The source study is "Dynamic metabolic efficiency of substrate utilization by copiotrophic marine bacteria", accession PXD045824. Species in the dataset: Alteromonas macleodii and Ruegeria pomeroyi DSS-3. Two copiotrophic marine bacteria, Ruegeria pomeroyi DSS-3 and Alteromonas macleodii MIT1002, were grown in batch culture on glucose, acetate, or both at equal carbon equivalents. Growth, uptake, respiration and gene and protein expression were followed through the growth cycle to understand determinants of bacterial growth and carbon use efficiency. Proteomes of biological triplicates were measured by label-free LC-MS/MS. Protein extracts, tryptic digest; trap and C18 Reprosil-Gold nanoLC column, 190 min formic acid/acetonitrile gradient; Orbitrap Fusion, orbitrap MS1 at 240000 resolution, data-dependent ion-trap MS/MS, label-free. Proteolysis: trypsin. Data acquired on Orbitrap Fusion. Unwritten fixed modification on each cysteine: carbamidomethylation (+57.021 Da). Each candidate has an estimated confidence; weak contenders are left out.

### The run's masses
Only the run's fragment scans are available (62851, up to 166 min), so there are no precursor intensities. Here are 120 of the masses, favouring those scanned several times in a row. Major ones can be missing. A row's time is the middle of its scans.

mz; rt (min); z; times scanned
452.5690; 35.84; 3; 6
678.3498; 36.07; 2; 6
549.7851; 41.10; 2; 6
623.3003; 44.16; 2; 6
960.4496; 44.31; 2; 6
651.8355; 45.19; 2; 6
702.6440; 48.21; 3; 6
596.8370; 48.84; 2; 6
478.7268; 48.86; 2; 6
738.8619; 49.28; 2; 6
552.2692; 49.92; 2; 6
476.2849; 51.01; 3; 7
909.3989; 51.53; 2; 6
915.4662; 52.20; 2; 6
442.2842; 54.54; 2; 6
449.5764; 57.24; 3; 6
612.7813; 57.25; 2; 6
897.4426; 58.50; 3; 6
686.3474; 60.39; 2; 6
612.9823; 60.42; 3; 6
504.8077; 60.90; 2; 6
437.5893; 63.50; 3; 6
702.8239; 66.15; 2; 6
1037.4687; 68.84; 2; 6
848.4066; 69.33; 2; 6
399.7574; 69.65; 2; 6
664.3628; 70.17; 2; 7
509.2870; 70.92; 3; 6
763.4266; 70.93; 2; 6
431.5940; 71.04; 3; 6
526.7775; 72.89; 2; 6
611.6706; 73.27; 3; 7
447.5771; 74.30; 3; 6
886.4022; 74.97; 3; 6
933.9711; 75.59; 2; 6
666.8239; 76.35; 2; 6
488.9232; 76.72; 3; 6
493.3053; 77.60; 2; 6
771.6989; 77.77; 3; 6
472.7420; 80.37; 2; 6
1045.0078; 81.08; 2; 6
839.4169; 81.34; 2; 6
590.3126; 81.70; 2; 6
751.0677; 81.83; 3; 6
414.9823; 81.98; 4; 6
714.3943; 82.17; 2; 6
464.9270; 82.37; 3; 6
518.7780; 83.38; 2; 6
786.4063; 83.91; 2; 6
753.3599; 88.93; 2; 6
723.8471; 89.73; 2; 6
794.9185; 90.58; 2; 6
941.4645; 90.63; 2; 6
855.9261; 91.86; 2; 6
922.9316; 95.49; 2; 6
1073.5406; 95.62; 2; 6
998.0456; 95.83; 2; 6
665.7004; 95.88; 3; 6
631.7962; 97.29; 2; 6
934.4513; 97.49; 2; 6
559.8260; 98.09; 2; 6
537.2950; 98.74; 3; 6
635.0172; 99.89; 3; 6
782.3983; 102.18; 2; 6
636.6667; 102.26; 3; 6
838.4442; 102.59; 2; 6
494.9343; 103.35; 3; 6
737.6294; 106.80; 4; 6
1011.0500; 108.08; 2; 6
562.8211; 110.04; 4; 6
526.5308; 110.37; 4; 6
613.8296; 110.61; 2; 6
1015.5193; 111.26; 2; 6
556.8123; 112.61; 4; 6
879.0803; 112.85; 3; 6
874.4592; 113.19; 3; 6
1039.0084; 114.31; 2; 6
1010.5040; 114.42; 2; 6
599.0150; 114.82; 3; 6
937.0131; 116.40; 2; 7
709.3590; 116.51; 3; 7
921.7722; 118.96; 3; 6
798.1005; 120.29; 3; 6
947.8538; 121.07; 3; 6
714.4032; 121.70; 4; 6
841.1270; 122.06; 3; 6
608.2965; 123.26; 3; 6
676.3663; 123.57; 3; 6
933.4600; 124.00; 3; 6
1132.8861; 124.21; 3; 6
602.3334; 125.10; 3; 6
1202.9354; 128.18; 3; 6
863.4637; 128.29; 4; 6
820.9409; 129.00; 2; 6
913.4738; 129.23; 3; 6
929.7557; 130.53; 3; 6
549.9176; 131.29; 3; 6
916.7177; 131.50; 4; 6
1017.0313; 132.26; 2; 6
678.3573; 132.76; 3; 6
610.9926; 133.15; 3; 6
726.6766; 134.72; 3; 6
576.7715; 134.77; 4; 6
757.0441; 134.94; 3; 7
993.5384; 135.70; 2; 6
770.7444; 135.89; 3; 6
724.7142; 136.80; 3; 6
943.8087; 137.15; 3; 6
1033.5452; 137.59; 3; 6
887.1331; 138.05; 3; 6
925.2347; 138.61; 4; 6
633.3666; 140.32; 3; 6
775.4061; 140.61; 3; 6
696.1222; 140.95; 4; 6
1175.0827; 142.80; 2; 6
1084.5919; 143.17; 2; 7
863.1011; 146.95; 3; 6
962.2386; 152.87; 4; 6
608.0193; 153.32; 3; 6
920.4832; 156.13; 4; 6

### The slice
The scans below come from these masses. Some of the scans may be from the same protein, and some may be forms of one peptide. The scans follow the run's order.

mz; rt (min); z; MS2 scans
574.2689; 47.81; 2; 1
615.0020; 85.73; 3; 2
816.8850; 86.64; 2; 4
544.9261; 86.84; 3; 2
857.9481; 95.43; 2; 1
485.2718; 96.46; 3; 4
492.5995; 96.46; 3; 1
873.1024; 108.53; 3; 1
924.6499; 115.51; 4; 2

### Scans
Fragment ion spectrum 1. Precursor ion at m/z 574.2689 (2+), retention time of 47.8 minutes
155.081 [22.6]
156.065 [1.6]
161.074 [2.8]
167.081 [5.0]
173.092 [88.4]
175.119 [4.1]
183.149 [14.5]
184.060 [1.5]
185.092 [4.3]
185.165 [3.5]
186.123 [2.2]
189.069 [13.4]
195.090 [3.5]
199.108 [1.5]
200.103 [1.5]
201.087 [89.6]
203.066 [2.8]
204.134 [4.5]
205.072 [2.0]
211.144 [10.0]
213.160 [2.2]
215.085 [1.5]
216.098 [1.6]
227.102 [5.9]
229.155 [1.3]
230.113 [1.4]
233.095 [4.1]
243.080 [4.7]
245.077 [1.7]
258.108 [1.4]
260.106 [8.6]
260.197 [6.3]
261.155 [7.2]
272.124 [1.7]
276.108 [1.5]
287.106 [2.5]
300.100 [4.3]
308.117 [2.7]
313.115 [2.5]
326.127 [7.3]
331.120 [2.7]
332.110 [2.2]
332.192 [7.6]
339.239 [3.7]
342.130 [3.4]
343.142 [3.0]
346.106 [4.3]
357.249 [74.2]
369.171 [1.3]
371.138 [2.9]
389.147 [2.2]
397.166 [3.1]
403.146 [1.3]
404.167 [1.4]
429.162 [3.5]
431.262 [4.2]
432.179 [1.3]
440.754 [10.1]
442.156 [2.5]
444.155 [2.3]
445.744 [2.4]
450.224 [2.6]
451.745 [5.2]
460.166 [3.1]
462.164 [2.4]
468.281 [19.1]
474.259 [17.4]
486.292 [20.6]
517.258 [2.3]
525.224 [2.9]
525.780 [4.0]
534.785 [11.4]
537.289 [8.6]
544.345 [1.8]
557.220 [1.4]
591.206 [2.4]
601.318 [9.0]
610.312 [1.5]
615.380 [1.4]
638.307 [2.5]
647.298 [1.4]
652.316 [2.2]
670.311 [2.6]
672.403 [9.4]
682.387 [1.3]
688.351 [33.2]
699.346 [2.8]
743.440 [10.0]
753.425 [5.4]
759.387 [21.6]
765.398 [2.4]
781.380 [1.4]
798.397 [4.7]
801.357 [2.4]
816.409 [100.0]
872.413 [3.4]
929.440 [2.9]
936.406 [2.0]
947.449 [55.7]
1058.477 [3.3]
Peak assignments:
y2+ +IK 260.20
y3+ +P 357.25
y4+ +E 486.29
y5+ +D 601.32
y6+ +S 688.35
y7+ +A 759.39
y8+ +G 816.41
y9+ +M 947.45
b2+ +AE 201.09
b4+ +MG 389.15
y3-H2O+ 339.24
y4-H2O+ 468.28
y8-H2O+ 798.40
y9-H2O+ 929.44
y10-H2O+ 1058.48
b4-H2O+ 371.14
a2+ 173.09
int(MG-CO) 161.07
int(PI-CO) 183.15
int(MG) 189.07
int(EP-CO) 199.11
int(SD) 203.07
int(PI) 211.14
int(GAS) 216.10
int(EP) 227.10
int(DE) 245.08
int(MGA) 260.11
int(SDE) 332.11
int(DEP) 342.13
int(ASDE) 403.15
int(SDEP) 429.16
Matches: {"AEMGASDEPIK": "99%"}
Source protein: Glycine betaine/proline ABC transporter, periplasmic substrate-binding protein (SPO1131, Q5LUC3)

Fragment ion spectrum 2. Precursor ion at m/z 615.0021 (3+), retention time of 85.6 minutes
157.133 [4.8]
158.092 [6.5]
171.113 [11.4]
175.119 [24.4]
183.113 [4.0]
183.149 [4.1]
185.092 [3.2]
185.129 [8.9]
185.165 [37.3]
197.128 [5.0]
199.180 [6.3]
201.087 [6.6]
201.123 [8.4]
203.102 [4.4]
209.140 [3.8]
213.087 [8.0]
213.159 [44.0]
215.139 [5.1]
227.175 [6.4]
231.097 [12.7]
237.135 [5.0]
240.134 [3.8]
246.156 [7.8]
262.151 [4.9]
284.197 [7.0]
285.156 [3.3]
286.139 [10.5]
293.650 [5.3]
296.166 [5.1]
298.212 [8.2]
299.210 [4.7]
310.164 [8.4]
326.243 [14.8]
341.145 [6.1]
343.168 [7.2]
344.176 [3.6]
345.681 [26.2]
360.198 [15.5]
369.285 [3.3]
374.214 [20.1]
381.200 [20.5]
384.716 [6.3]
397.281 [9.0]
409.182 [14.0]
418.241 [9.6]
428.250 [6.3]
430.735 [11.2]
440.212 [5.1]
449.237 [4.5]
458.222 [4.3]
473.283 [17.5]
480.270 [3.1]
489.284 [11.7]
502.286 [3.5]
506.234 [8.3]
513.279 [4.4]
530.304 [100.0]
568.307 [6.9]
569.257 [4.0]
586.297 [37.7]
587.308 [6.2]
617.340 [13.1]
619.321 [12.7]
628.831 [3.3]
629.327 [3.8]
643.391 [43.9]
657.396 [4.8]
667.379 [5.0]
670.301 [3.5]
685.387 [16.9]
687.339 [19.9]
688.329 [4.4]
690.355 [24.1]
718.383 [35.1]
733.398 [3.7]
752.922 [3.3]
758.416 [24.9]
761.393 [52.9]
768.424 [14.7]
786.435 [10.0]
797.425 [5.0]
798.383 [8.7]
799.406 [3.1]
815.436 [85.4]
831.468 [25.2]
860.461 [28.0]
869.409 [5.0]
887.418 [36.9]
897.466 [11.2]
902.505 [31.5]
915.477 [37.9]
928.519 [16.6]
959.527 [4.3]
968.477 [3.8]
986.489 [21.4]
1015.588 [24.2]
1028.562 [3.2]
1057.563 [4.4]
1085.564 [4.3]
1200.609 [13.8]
Peak assignments:
y1+ +R 175.12
y2+ +A 246.16
y3+ +N 360.20
y4+ +L 473.28
y5+ +G 530.30
y6+ +L 643.39
y7+ +D 758.42
y8+ +G 815.44
y9+ +I 928.52
y10+ +E 1057.56
b3+ +KVA 299.21
b4+ +E 428.25
b7+ +GTV 685.39
b8+ +T 786.44
b9+ +E 915.48
b10+ +I 1028.56
b12+ +GD 1200.61
y1-NH3+ 158.09
y3-NH3+ 343.17
y5-NH3+ 513.28
y8-H2O+ 797.43
y16-H2O++ 799.41
b6-H2O+ 568.31
b7-H2O+ 667.38
b8-H2O+ 768.42
b8-H2O++ 384.72
b9-H2O+ 897.47
b9-H2O++ 449.24
b15-H2O++ 733.40
a7+ 657.40
int(LGL) 284.20
int(GLN) 285.16
int(IGD) 286.14
Matches: {"KVAEGTVTEIGDLGLNAR": "99%"}
Source protein: Glycine betaine/proline ABC transporter, periplasmic substrate-binding protein (SPO1131, Q5LUC3)
Looks chimeric with: HVGDPIAAVVAETPDQAR [z=3] - b2+ 237.14, y3+ 374.21, b4+ 409.18, b5+ 506.23, y5+ 586.30, b6+ 619.32, y6+ 687.34, b7+ 690.36, b8+ 761.39, b9+ 860.46, y8+ 887.42, b10+ 959.53, y9+ 986.49, y10+ 1085.56

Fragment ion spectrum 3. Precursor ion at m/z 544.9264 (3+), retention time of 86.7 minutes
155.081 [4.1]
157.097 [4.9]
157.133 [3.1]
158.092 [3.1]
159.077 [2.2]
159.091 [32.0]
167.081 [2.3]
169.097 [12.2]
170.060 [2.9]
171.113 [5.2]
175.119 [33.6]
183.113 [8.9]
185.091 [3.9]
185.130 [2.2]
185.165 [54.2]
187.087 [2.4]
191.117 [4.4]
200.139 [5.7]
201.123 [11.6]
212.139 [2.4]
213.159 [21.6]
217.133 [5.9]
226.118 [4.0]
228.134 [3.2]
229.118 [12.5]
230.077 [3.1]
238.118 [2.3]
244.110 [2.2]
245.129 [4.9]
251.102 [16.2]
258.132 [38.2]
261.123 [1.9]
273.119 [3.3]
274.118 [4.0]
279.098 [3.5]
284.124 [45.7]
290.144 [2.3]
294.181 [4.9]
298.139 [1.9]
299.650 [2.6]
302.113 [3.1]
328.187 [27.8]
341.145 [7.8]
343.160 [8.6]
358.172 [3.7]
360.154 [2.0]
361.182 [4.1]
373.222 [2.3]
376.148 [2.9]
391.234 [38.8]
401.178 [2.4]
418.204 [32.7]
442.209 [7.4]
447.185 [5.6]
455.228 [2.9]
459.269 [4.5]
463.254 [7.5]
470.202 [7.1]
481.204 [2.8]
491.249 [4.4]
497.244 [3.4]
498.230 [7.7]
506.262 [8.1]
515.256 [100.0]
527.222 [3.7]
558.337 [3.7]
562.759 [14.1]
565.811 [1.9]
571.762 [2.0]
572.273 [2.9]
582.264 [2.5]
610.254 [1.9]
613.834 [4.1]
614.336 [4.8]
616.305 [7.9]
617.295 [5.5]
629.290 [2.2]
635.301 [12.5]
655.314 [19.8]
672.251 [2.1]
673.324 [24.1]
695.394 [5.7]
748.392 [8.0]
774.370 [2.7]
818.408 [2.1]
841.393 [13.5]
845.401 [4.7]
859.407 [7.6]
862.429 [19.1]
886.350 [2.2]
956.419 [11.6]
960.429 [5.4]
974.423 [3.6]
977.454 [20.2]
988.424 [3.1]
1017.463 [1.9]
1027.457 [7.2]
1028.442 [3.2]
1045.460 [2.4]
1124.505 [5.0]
Peak assignments:
y1+ +R 175.12
y2+ +D 290.14
y3+ +A 361.18
y4+ +G 418.20
y5+ +P 515.26
y5++ 258.13
y6+ +T 616.31
y7+ +G 673.32
y8+ +W 859.41
y9+ +D 974.42
y10+ +A 1045.46
y11++ +P 571.76
b2+ +LV 213.16
b3+ +D 328.19
b4+ +Y 491.25
b7+ +PAD 774.37
b9+ +WG 1017.46
y1-NH3+ 158.09
y2-NH3+ 273.12
y4-NH3+ 401.18
y5-H2O+ 497.24
y5-NH3+ 498.23
y6-H2O++ 299.65
y7-H2O+ 655.31
y8-H2O+ 841.39
y9-H2O+ 956.42
y10-H2O+ 1027.46
y10-NH3+ 1028.44
y11-H2O+ 1124.51
y11-H2O++ 562.76
a2+ 185.17
a4+ 463.25
int(PG) 155.08
int(GT) 159.08
int(PA) 169.10
int(PGA) 226.12
int(DY-CO) 251.10
int(YP) 261.12
int(DW-CO) 274.12
int(DY) 279.10
int(PAD) 284.12
int(DW) 302.11
int(PGAD) 341.15
int(DYP) 376.15
int(WGTP) 442.21
int(DYPA) 447.19
int(PADW) 470.20
int(PADWG) 527.22
imm W 159.09
Matches: {"LVDYPADWGTPGADR": "99%"}
Source protein: Glycine betaine/proline ABC transporter, periplasmic substrate-binding protein (SPO1131, Q5LUC3)
Looks chimeric with: LDNLEDPFK [z=2] - b2+ 229.12, y2+ 294.18, b3+ 343.16, y3+ 391.23, y4+ 506.26, y5+ 635.30, y7+ 862.43, y8+ 977.45

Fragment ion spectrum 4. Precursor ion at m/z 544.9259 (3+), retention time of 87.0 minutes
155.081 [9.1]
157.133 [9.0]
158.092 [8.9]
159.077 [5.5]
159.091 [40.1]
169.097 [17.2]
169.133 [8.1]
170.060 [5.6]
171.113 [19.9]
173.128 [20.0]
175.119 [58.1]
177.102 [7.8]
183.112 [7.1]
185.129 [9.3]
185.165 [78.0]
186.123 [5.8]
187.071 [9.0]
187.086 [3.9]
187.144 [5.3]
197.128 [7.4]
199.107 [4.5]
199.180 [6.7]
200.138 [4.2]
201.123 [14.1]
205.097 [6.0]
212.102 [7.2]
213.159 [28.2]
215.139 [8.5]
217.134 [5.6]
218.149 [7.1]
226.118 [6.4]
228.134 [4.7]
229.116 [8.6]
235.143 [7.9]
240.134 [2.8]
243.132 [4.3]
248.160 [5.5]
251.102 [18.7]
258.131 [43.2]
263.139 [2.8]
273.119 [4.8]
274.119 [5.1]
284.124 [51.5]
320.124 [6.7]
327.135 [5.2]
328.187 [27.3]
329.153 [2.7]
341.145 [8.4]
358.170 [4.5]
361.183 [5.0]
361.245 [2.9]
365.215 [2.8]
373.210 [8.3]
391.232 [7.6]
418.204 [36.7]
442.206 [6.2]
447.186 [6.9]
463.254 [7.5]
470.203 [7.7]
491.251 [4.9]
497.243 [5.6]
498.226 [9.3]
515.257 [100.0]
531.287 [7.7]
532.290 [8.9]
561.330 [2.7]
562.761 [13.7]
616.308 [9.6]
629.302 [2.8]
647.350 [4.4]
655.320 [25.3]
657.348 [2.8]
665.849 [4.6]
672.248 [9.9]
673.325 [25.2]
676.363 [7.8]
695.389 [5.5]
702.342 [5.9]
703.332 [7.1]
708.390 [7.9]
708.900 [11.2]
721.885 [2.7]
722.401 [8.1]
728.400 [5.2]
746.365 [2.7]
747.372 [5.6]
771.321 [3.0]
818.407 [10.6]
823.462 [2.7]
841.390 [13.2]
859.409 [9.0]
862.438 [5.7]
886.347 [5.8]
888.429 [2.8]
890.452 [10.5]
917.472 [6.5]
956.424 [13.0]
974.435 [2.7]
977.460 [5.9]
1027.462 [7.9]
Same precursor as scan 3 and at about the same time. The peaks in common include that scan's y3+, y4+, y5+, y5++, y6+, y7+, y8+ and y9+.
Peak assignments:
y1+ +R 175.12
y3+ +AD 361.18
y4+ +G 418.20
y5+ +P 515.26
y5++ 258.13
y6+ +T 616.31
y7+ +G 673.33
y8+ +W 859.41
y9+ +D 974.44
b2+ +LV 213.16
b3+ +D 328.19
b4+ +Y 491.25
y1-NH3+ 158.09
y2-NH3+ 273.12
y5-H2O+ 497.24
y5-NH3+ 498.23
y7-H2O+ 655.32
y8-H2O+ 841.39
y9-H2O+ 956.42
y10-H2O+ 1027.46
y11-H2O++ 562.76
a2+ 185.17
a4+ 463.25
int(PG) 155.08
int(GT) 159.08
int(PA) 169.10
int(TP-CO) 171.11
int(AD) 187.07
int(TP) 199.11
int(PGA) 226.12
int(PAD) 284.12
int(PGAD) 341.15
int(WGTP) 442.21
int(DYPA) 447.19
int(PADW) 470.20
imm W 159.09
Matches: {"LVDYPADWGTPGADR": "99%"}
Source protein: Glycine betaine/proline ABC transporter, periplasmic substrate-binding protein (SPO1131, Q5LUC3)

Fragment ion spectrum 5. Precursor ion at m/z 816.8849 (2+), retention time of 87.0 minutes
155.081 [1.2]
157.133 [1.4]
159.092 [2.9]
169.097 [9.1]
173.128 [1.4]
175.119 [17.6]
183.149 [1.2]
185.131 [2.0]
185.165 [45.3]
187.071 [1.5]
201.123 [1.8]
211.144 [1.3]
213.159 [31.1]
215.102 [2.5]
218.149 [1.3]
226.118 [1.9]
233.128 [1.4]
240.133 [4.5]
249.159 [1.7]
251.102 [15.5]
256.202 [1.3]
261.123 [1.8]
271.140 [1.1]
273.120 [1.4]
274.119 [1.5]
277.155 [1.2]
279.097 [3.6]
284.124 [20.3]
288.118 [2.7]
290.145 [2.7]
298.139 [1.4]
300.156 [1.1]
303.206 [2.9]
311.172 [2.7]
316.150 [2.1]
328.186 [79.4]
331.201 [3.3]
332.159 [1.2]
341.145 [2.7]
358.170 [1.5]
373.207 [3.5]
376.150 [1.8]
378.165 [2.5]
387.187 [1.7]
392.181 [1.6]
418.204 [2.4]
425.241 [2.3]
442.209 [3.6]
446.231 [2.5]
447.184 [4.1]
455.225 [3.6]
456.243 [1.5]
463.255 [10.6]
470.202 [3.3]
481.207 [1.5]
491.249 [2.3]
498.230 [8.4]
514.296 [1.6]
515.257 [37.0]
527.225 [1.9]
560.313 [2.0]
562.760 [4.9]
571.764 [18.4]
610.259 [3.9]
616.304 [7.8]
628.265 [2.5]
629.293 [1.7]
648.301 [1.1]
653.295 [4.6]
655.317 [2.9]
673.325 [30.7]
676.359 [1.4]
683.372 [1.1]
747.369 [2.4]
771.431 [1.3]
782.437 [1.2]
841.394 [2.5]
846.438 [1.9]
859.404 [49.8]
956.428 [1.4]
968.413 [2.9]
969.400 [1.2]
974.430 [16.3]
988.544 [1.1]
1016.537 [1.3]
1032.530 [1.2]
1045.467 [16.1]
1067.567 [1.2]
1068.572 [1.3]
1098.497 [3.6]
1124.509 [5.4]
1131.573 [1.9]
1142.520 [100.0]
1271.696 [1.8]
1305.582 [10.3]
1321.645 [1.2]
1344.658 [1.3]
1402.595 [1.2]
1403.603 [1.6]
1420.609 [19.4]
Same neutral mass as scan 4, in a different charge state and at about the same time. Recurring here: that scan's b4+, y1+, y4+, y5+, y6+, y7+, y8+ and y9+.
Peak assignments:
y1+ +R 175.12
y2+ +D 290.15
y4+ +GA 418.20
y5+ +P 515.26
y6+ +T 616.30
y7+ +G 673.33
y8+ +W 859.40
y9+ +D 974.43
y10+ +A 1045.47
y11+ +P 1142.52
y11++ 571.76
y12+ +Y 1305.58
y12++ 653.30
y13+ +D 1420.61
b2+ +LV 213.16
b3+ +D 328.19
b4+ +Y 491.25
y2-NH3+ 273.12
y5-NH3+ 498.23
y7-H2O+ 655.32
y8-H2O+ 841.39
y9-H2O+ 956.43
y11-H2O+ 1124.51
y11-H2O++ 562.76
y13-H2O+ 1402.60
a2+ 185.17
a4+ 463.26
int(PG) 155.08
int(PA) 169.10
int(AD) 187.07
int(VD) 215.10
int(PGA) 226.12
int(YP-CO) 233.13
int(DY-CO) 251.10
int(YP) 261.12
int(DY) 279.10
int(PAD) 284.12
int(YPA) 332.16
int(PGAD) 341.15
int(DYP) 376.15
int(VDY) 378.17
int(WGTP) 442.21
int(DYPA) 447.18
int(PADW) 470.20
int(PADWG) 527.23
imm W 159.09
y13-H2O+ isotope 1403.60
Matches: {"LVDYPADWGTPGADR": "99%"}
Source protein: Glycine betaine/proline ABC transporter, periplasmic substrate-binding protein (SPO1131, Q5LUC3)

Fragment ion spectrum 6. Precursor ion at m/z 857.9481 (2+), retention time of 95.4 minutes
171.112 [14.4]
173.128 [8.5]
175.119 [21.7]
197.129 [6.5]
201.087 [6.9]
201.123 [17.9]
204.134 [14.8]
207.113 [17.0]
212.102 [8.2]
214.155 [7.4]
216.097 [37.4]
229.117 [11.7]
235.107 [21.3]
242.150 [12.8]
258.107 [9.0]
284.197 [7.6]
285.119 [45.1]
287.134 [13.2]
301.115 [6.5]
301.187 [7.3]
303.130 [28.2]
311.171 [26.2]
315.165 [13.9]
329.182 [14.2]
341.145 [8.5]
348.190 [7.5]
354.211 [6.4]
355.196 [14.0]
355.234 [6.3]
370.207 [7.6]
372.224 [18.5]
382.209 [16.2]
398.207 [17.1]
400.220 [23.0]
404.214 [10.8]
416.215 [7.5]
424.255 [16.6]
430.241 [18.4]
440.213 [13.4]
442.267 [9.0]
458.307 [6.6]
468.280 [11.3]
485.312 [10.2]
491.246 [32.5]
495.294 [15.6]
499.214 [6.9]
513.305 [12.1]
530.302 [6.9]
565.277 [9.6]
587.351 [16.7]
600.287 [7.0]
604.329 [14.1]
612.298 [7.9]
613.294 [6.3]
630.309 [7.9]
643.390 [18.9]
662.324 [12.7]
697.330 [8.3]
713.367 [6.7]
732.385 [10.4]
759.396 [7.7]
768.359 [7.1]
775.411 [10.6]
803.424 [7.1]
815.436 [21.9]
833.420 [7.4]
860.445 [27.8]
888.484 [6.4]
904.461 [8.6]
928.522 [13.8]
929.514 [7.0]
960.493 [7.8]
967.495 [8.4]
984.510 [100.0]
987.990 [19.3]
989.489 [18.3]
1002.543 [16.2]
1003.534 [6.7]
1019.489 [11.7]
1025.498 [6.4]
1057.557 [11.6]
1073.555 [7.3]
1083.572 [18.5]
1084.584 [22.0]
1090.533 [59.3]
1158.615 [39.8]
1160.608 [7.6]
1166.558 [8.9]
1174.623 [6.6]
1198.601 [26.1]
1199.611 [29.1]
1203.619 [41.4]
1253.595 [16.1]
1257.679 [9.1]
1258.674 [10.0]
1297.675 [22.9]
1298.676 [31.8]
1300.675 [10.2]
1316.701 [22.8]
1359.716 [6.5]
Compared with scan 2, this peptide measures about 128.10 Da lighter. Recurring here: that scan's y1+, y5+, y6+, y8+, y9+ and y10+. Moved by the same mass: that scan's b3+ to 171.11 (b2+ here).
Peak assignments:
y1+ +R 175.12
y5+ 530.30
y6+ +L 643.39
y8+ +GD 815.44
y9+ +I 928.52
y10+ +E 1057.56
y11+ +T 1158.62
y12+ +V 1257.68
b2+ +VA 171.11
b5-H2O+ 440.21
y12+ isotope 1258.67
Matches: {"VAEGTVTEIGDLGLNAR": "90%"}
Source protein: Glycine betaine/proline ABC transporter, periplasmic substrate-binding protein (SPO1131, Q5LUC3)
Looks chimeric with: TNSIVDVPQGDELLGR [z=2] - b2+ 216.10, b3+ 303.13, b4+ 416.22, y4+ 458.31, y5+ 587.35, b6+ 630.31, y7+ 759.40, y9+ 984.51, y10+ 1083.57, y11+ 1198.60, y12+ 1297.68

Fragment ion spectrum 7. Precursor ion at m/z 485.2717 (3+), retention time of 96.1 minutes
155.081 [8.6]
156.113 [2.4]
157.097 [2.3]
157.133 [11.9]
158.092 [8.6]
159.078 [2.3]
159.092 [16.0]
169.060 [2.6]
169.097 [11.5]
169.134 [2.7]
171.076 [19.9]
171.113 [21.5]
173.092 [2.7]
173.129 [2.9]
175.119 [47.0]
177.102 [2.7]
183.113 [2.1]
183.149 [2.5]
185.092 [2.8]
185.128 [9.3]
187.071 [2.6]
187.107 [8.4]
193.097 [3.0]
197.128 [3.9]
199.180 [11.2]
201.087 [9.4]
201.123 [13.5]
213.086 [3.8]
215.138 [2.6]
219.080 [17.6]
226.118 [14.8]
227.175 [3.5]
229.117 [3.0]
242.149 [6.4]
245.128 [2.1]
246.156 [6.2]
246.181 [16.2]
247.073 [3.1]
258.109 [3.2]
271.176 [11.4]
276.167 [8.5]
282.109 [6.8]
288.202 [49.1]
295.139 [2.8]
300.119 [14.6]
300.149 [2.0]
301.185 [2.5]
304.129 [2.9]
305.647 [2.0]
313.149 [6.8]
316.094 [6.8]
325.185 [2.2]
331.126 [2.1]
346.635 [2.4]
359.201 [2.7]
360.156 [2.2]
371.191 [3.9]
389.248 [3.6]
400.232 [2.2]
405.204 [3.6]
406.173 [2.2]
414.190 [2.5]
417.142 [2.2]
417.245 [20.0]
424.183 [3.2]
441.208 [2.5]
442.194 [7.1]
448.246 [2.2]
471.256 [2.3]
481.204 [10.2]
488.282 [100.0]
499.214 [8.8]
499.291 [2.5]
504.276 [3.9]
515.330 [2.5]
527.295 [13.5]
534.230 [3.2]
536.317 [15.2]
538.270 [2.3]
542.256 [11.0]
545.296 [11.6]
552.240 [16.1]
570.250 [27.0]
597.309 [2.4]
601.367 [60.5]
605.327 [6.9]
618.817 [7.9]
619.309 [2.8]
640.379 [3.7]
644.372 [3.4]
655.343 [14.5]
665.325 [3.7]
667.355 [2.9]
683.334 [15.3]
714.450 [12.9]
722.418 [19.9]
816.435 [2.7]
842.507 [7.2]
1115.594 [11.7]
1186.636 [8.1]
Peak assignments:
y1+ +R 175.12
y2+ +L 288.20
y3+ +E 417.25
y4+ +A 488.28
y5+ +I 601.37
y5++ 301.19
y6+ +L 714.45
y8+ +GA 842.51
y11+ +GSE 1115.59
y12+ +A 1186.64
b2+ +AV 171.11
y1-NH3+ 158.09
y2-NH3+ 271.18
y4-NH3+ 471.26
int(PAG) 226.12
int(GAL) 242.15
int(EGA) 258.11
int(PAGS) 313.15
int(VPAG) 325.19
int(GSEG) 331.13
int(EGAL) 371.19
int(PAGSE) 442.19
int(PAGSEG) 499.21
Matches: {"AVPAGSEGALIAELR": "98%"}
Source protein: Glycine betaine/proline ABC transporter, periplasmic substrate-binding protein (SPO1131, Q5LUC3)

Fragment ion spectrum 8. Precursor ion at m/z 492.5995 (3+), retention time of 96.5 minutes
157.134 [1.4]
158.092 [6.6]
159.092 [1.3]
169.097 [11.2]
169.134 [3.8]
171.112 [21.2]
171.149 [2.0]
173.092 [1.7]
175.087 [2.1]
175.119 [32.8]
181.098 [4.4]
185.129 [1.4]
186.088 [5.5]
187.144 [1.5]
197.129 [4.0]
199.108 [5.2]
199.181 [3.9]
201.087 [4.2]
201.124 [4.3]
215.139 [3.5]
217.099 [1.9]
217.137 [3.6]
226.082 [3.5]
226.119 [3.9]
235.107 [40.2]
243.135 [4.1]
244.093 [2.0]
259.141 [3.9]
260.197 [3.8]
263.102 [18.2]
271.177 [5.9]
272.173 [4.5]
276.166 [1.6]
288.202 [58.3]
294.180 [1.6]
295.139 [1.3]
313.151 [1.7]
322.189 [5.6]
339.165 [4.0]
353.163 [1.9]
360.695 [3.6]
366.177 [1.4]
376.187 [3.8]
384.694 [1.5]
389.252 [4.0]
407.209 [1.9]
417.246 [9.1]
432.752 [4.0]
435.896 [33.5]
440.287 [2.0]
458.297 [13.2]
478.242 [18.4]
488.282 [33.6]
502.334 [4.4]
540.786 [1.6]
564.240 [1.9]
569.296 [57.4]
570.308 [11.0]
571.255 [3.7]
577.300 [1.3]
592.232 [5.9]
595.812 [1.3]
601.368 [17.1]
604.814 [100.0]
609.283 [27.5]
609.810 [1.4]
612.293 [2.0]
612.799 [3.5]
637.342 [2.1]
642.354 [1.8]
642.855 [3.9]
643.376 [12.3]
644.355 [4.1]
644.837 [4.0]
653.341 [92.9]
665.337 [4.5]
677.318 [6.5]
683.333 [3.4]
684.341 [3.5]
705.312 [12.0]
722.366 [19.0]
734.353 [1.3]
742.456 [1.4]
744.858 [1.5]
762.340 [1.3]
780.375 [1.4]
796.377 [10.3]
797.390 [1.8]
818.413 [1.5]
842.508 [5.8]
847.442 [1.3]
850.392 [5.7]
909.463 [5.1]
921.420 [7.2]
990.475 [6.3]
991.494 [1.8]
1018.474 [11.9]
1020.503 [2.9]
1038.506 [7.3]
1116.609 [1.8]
Compared with scan 7, the neutral mass is about 21.98 Da heavier. Shared peaks include scan 7's b2+, y1+, y2+, y3+, y4+, y5+ and y8+.
Peak assignments:
y1+ +R 175.12
y2+ +L 288.20
y3+ +E 417.25
y4+ +A 488.28
y5+ +I 601.37
y8+ +GAL 842.51
y10++ +SE(+21.98) 540.79
y11++ +G 569.30
y12++ +A 604.81
y13++ +P 653.34
y13+++ 435.90
b2+ +AV 171.11
b9+ 762.34
y1-NH3+ 158.09
y2-NH3+ 271.18
y12-H2O++ 595.81
int(AL-CO) 157.13
int(PA) 169.10
int(VP-CO) 169.13
int(AE-CO) 173.09
int(AL) 185.13
int(VP) 197.13
int(AE) 201.09
int(EL-CO) 215.14
int(PAG) 226.12
int(EL) 243.14
int(PAGS) 313.15
Matches: {"AVPAGSEGALIAELR + a sodium ion in place of a proton (+21.982 Da) (site open)": "90%"}
Source protein: Glycine betaine/proline ABC transporter, periplasmic substrate-binding protein (SPO1131, Q5LUC3)

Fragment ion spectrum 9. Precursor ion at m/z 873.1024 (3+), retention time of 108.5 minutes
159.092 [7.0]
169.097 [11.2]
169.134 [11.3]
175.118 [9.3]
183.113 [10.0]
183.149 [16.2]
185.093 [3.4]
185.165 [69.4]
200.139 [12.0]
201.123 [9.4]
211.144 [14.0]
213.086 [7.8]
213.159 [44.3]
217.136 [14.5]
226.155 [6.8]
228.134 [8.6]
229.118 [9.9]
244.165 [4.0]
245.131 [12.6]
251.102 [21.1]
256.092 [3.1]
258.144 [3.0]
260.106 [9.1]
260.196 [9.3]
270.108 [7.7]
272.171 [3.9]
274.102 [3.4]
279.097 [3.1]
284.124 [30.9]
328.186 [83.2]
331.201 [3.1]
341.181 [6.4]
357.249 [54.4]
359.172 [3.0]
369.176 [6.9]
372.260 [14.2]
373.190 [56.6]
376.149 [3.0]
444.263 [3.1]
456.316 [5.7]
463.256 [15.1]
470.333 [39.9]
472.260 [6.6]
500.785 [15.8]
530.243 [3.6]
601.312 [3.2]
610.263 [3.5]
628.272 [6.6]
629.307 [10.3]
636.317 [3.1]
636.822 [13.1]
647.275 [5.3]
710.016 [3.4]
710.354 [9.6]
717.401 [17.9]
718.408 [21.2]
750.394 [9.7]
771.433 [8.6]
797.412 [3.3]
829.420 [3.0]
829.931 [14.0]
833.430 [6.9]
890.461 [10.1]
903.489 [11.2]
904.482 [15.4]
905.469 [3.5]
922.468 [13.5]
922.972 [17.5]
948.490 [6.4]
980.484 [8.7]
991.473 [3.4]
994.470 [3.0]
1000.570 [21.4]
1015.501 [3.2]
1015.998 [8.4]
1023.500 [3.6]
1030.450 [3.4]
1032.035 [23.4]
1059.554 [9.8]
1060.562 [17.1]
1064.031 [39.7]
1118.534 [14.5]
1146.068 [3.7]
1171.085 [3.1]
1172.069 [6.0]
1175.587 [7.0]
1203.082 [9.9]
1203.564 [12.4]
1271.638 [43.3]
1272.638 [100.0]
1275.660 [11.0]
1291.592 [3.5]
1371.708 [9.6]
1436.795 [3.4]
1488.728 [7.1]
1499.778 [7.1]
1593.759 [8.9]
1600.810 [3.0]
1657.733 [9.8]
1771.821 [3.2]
Compared with scan 3, this peptide measures about 984.53 Da heavier. Shared peaks include that scan's b2+ and b3+. Moved by the same mass, divided by the ion's charge: that scan's y5+ to 1499.78 (y14+ here), y5++ to 750.39 (y14++ here), y6+ to 1600.81 (y15+ here), y11++ to 1064.03 (y20++ here).
Peak assignments:
y2+ +IK 260.20
y3+ +P 357.25
y4+ +L 470.33
y14+ 1499.78
y14++ 750.39
y15+ +T 1600.81
y16++ +G 829.42
y17++ +W 922.47
y19++ +AD 1015.50
y20++ +P 1064.03
y22++ +DY 1203.08
b2+ +LV 213.16
b3+ +D 328.19
y20-CH4SO++ 1032.04
a2+ 185.17
int(PAD) 284.12
int(DYP) 376.15
int(PADWGT) 628.27
imm W 159.09
y17++ isotope 922.97
Matches: {"LVDYPADWGTPGADRM(+15.99)TGLDLPIK": "90%"}
Source protein: Glycine betaine/proline ABC transporter, periplasmic substrate-binding protein (SPO1131, Q5LUC3)

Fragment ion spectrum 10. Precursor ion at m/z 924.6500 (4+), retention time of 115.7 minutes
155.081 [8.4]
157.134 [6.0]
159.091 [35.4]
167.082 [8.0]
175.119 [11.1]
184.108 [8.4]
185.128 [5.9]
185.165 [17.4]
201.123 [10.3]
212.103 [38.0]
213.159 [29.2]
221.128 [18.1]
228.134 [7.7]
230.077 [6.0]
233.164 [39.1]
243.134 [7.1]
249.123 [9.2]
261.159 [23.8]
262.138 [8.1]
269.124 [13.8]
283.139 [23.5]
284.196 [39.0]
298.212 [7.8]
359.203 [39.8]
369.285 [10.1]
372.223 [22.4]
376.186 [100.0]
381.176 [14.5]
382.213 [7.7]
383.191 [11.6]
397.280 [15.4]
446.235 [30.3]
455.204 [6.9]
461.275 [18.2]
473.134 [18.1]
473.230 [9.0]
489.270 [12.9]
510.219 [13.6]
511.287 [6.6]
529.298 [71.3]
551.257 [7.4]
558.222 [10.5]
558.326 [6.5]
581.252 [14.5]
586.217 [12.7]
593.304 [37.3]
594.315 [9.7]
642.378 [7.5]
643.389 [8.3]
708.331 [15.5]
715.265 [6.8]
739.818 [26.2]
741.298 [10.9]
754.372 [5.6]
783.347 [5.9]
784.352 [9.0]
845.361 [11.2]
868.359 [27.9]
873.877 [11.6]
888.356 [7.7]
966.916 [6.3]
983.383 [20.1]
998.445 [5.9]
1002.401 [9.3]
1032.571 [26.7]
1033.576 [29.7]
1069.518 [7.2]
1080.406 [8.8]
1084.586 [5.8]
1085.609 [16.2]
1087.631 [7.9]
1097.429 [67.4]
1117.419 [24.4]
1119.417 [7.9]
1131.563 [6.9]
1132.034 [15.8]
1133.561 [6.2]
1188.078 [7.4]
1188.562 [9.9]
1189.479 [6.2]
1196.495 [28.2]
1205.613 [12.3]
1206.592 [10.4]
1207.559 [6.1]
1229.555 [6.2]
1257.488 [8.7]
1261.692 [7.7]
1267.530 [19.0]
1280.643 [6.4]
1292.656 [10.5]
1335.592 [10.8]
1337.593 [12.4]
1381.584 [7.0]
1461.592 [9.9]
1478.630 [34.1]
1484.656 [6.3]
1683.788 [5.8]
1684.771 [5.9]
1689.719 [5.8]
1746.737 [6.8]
Peak assignments:
y1+ +R 175.12
y3+ +PS 359.20
y4+ +S 446.24
y5+ +F 593.30
y6+ +D 708.33
y7+ +C 868.36
y8+ +D 983.38
y9+ +N 1097.43
y10+ +V 1196.50
y11+ +A 1267.53
y12+ +N 1381.58
y13+ +P 1478.63
y13++ 739.82
y15+ +PN 1689.72
y15++ 845.36
y16+ +G 1746.74
y16++ 873.88
y17++ +W 966.92
b2+ +FI 261.16
b3+ +D 376.19
b4+ +L 489.27
b10+ 1069.52
b11+ +C 1229.56
y9-NH3+ 1080.41
y13-NH3+ 1461.59
a2+ 233.16
a4+ 461.28
int(PG) 155.08
int(PN-CO) 184.11
int(PN) 212.10
int(ND) 230.08
int(GPN) 269.12
int(PNA) 283.14
int(PPGE) 381.18
int(WGPN) 455.20
int(PPGEE) 510.22
int(PPGEEA) 581.25
imm W 159.09
Matches: {"FIDLPPGEEACFNDASWGPNPNAVNDCDFSPSR": "99%"}
Source protein: Glycine betaine/proline ABC transporter, periplasmic substrate-binding protein (SPO1131, Q5LUC3)

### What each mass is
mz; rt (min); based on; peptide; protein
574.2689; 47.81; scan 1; AEMGASDEPIK; Glycine betaine/proline ABC transporter, periplasmic substrate-binding protein (Q5LUC3)
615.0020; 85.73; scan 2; KVAEGTVTEIGDLGLNAR; Glycine betaine/proline ABC transporter, periplasmic substrate-binding protein (Q5LUC3)
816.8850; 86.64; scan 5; LVDYPADWGTPGADR; Glycine betaine/proline ABC transporter, periplasmic substrate-binding protein (Q5LUC3)
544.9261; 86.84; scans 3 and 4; LVDYPADWGTPGADR; Glycine betaine/proline ABC transporter, periplasmic substrate-binding protein (Q5LUC3)
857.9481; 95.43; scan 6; VAEGTVTEIGDLGLNAR; Glycine betaine/proline ABC transporter, periplasmic substrate-binding protein (Q5LUC3)
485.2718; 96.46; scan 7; AVPAGSEGALIAELR; Glycine betaine/proline ABC transporter, periplasmic substrate-binding protein (Q5LUC3)
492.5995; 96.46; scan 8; AVPAGSEGALIAELR with a sodium ion in place of a proton (+21.982 Da) (unlocalised); Glycine betaine/proline ABC transporter, periplasmic substrate-binding protein (Q5LUC3)
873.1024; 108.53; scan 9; LVDYPADWGTPGADRM(+15.99)TGLDLPIK; Glycine betaine/proline ABC transporter, periplasmic substrate-binding protein (Q5LUC3)
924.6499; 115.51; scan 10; FIDLPPGEEACFNDASWGPNPNAVNDCDFSPSR; Glycine betaine/proline ABC transporter, periplasmic substrate-binding protein (Q5LUC3)

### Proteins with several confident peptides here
- Scans 1, 2, 3, 4, 5, 6, 7, 8, 9 and 10: 7 peptides of Glycine betaine/proline ABC transporter, periplasmic substrate-binding protein (SPO1131, Q5LUC3). These scans cover residues 40-50, 114-131, 171-209 and 236-268 of its 336 residues.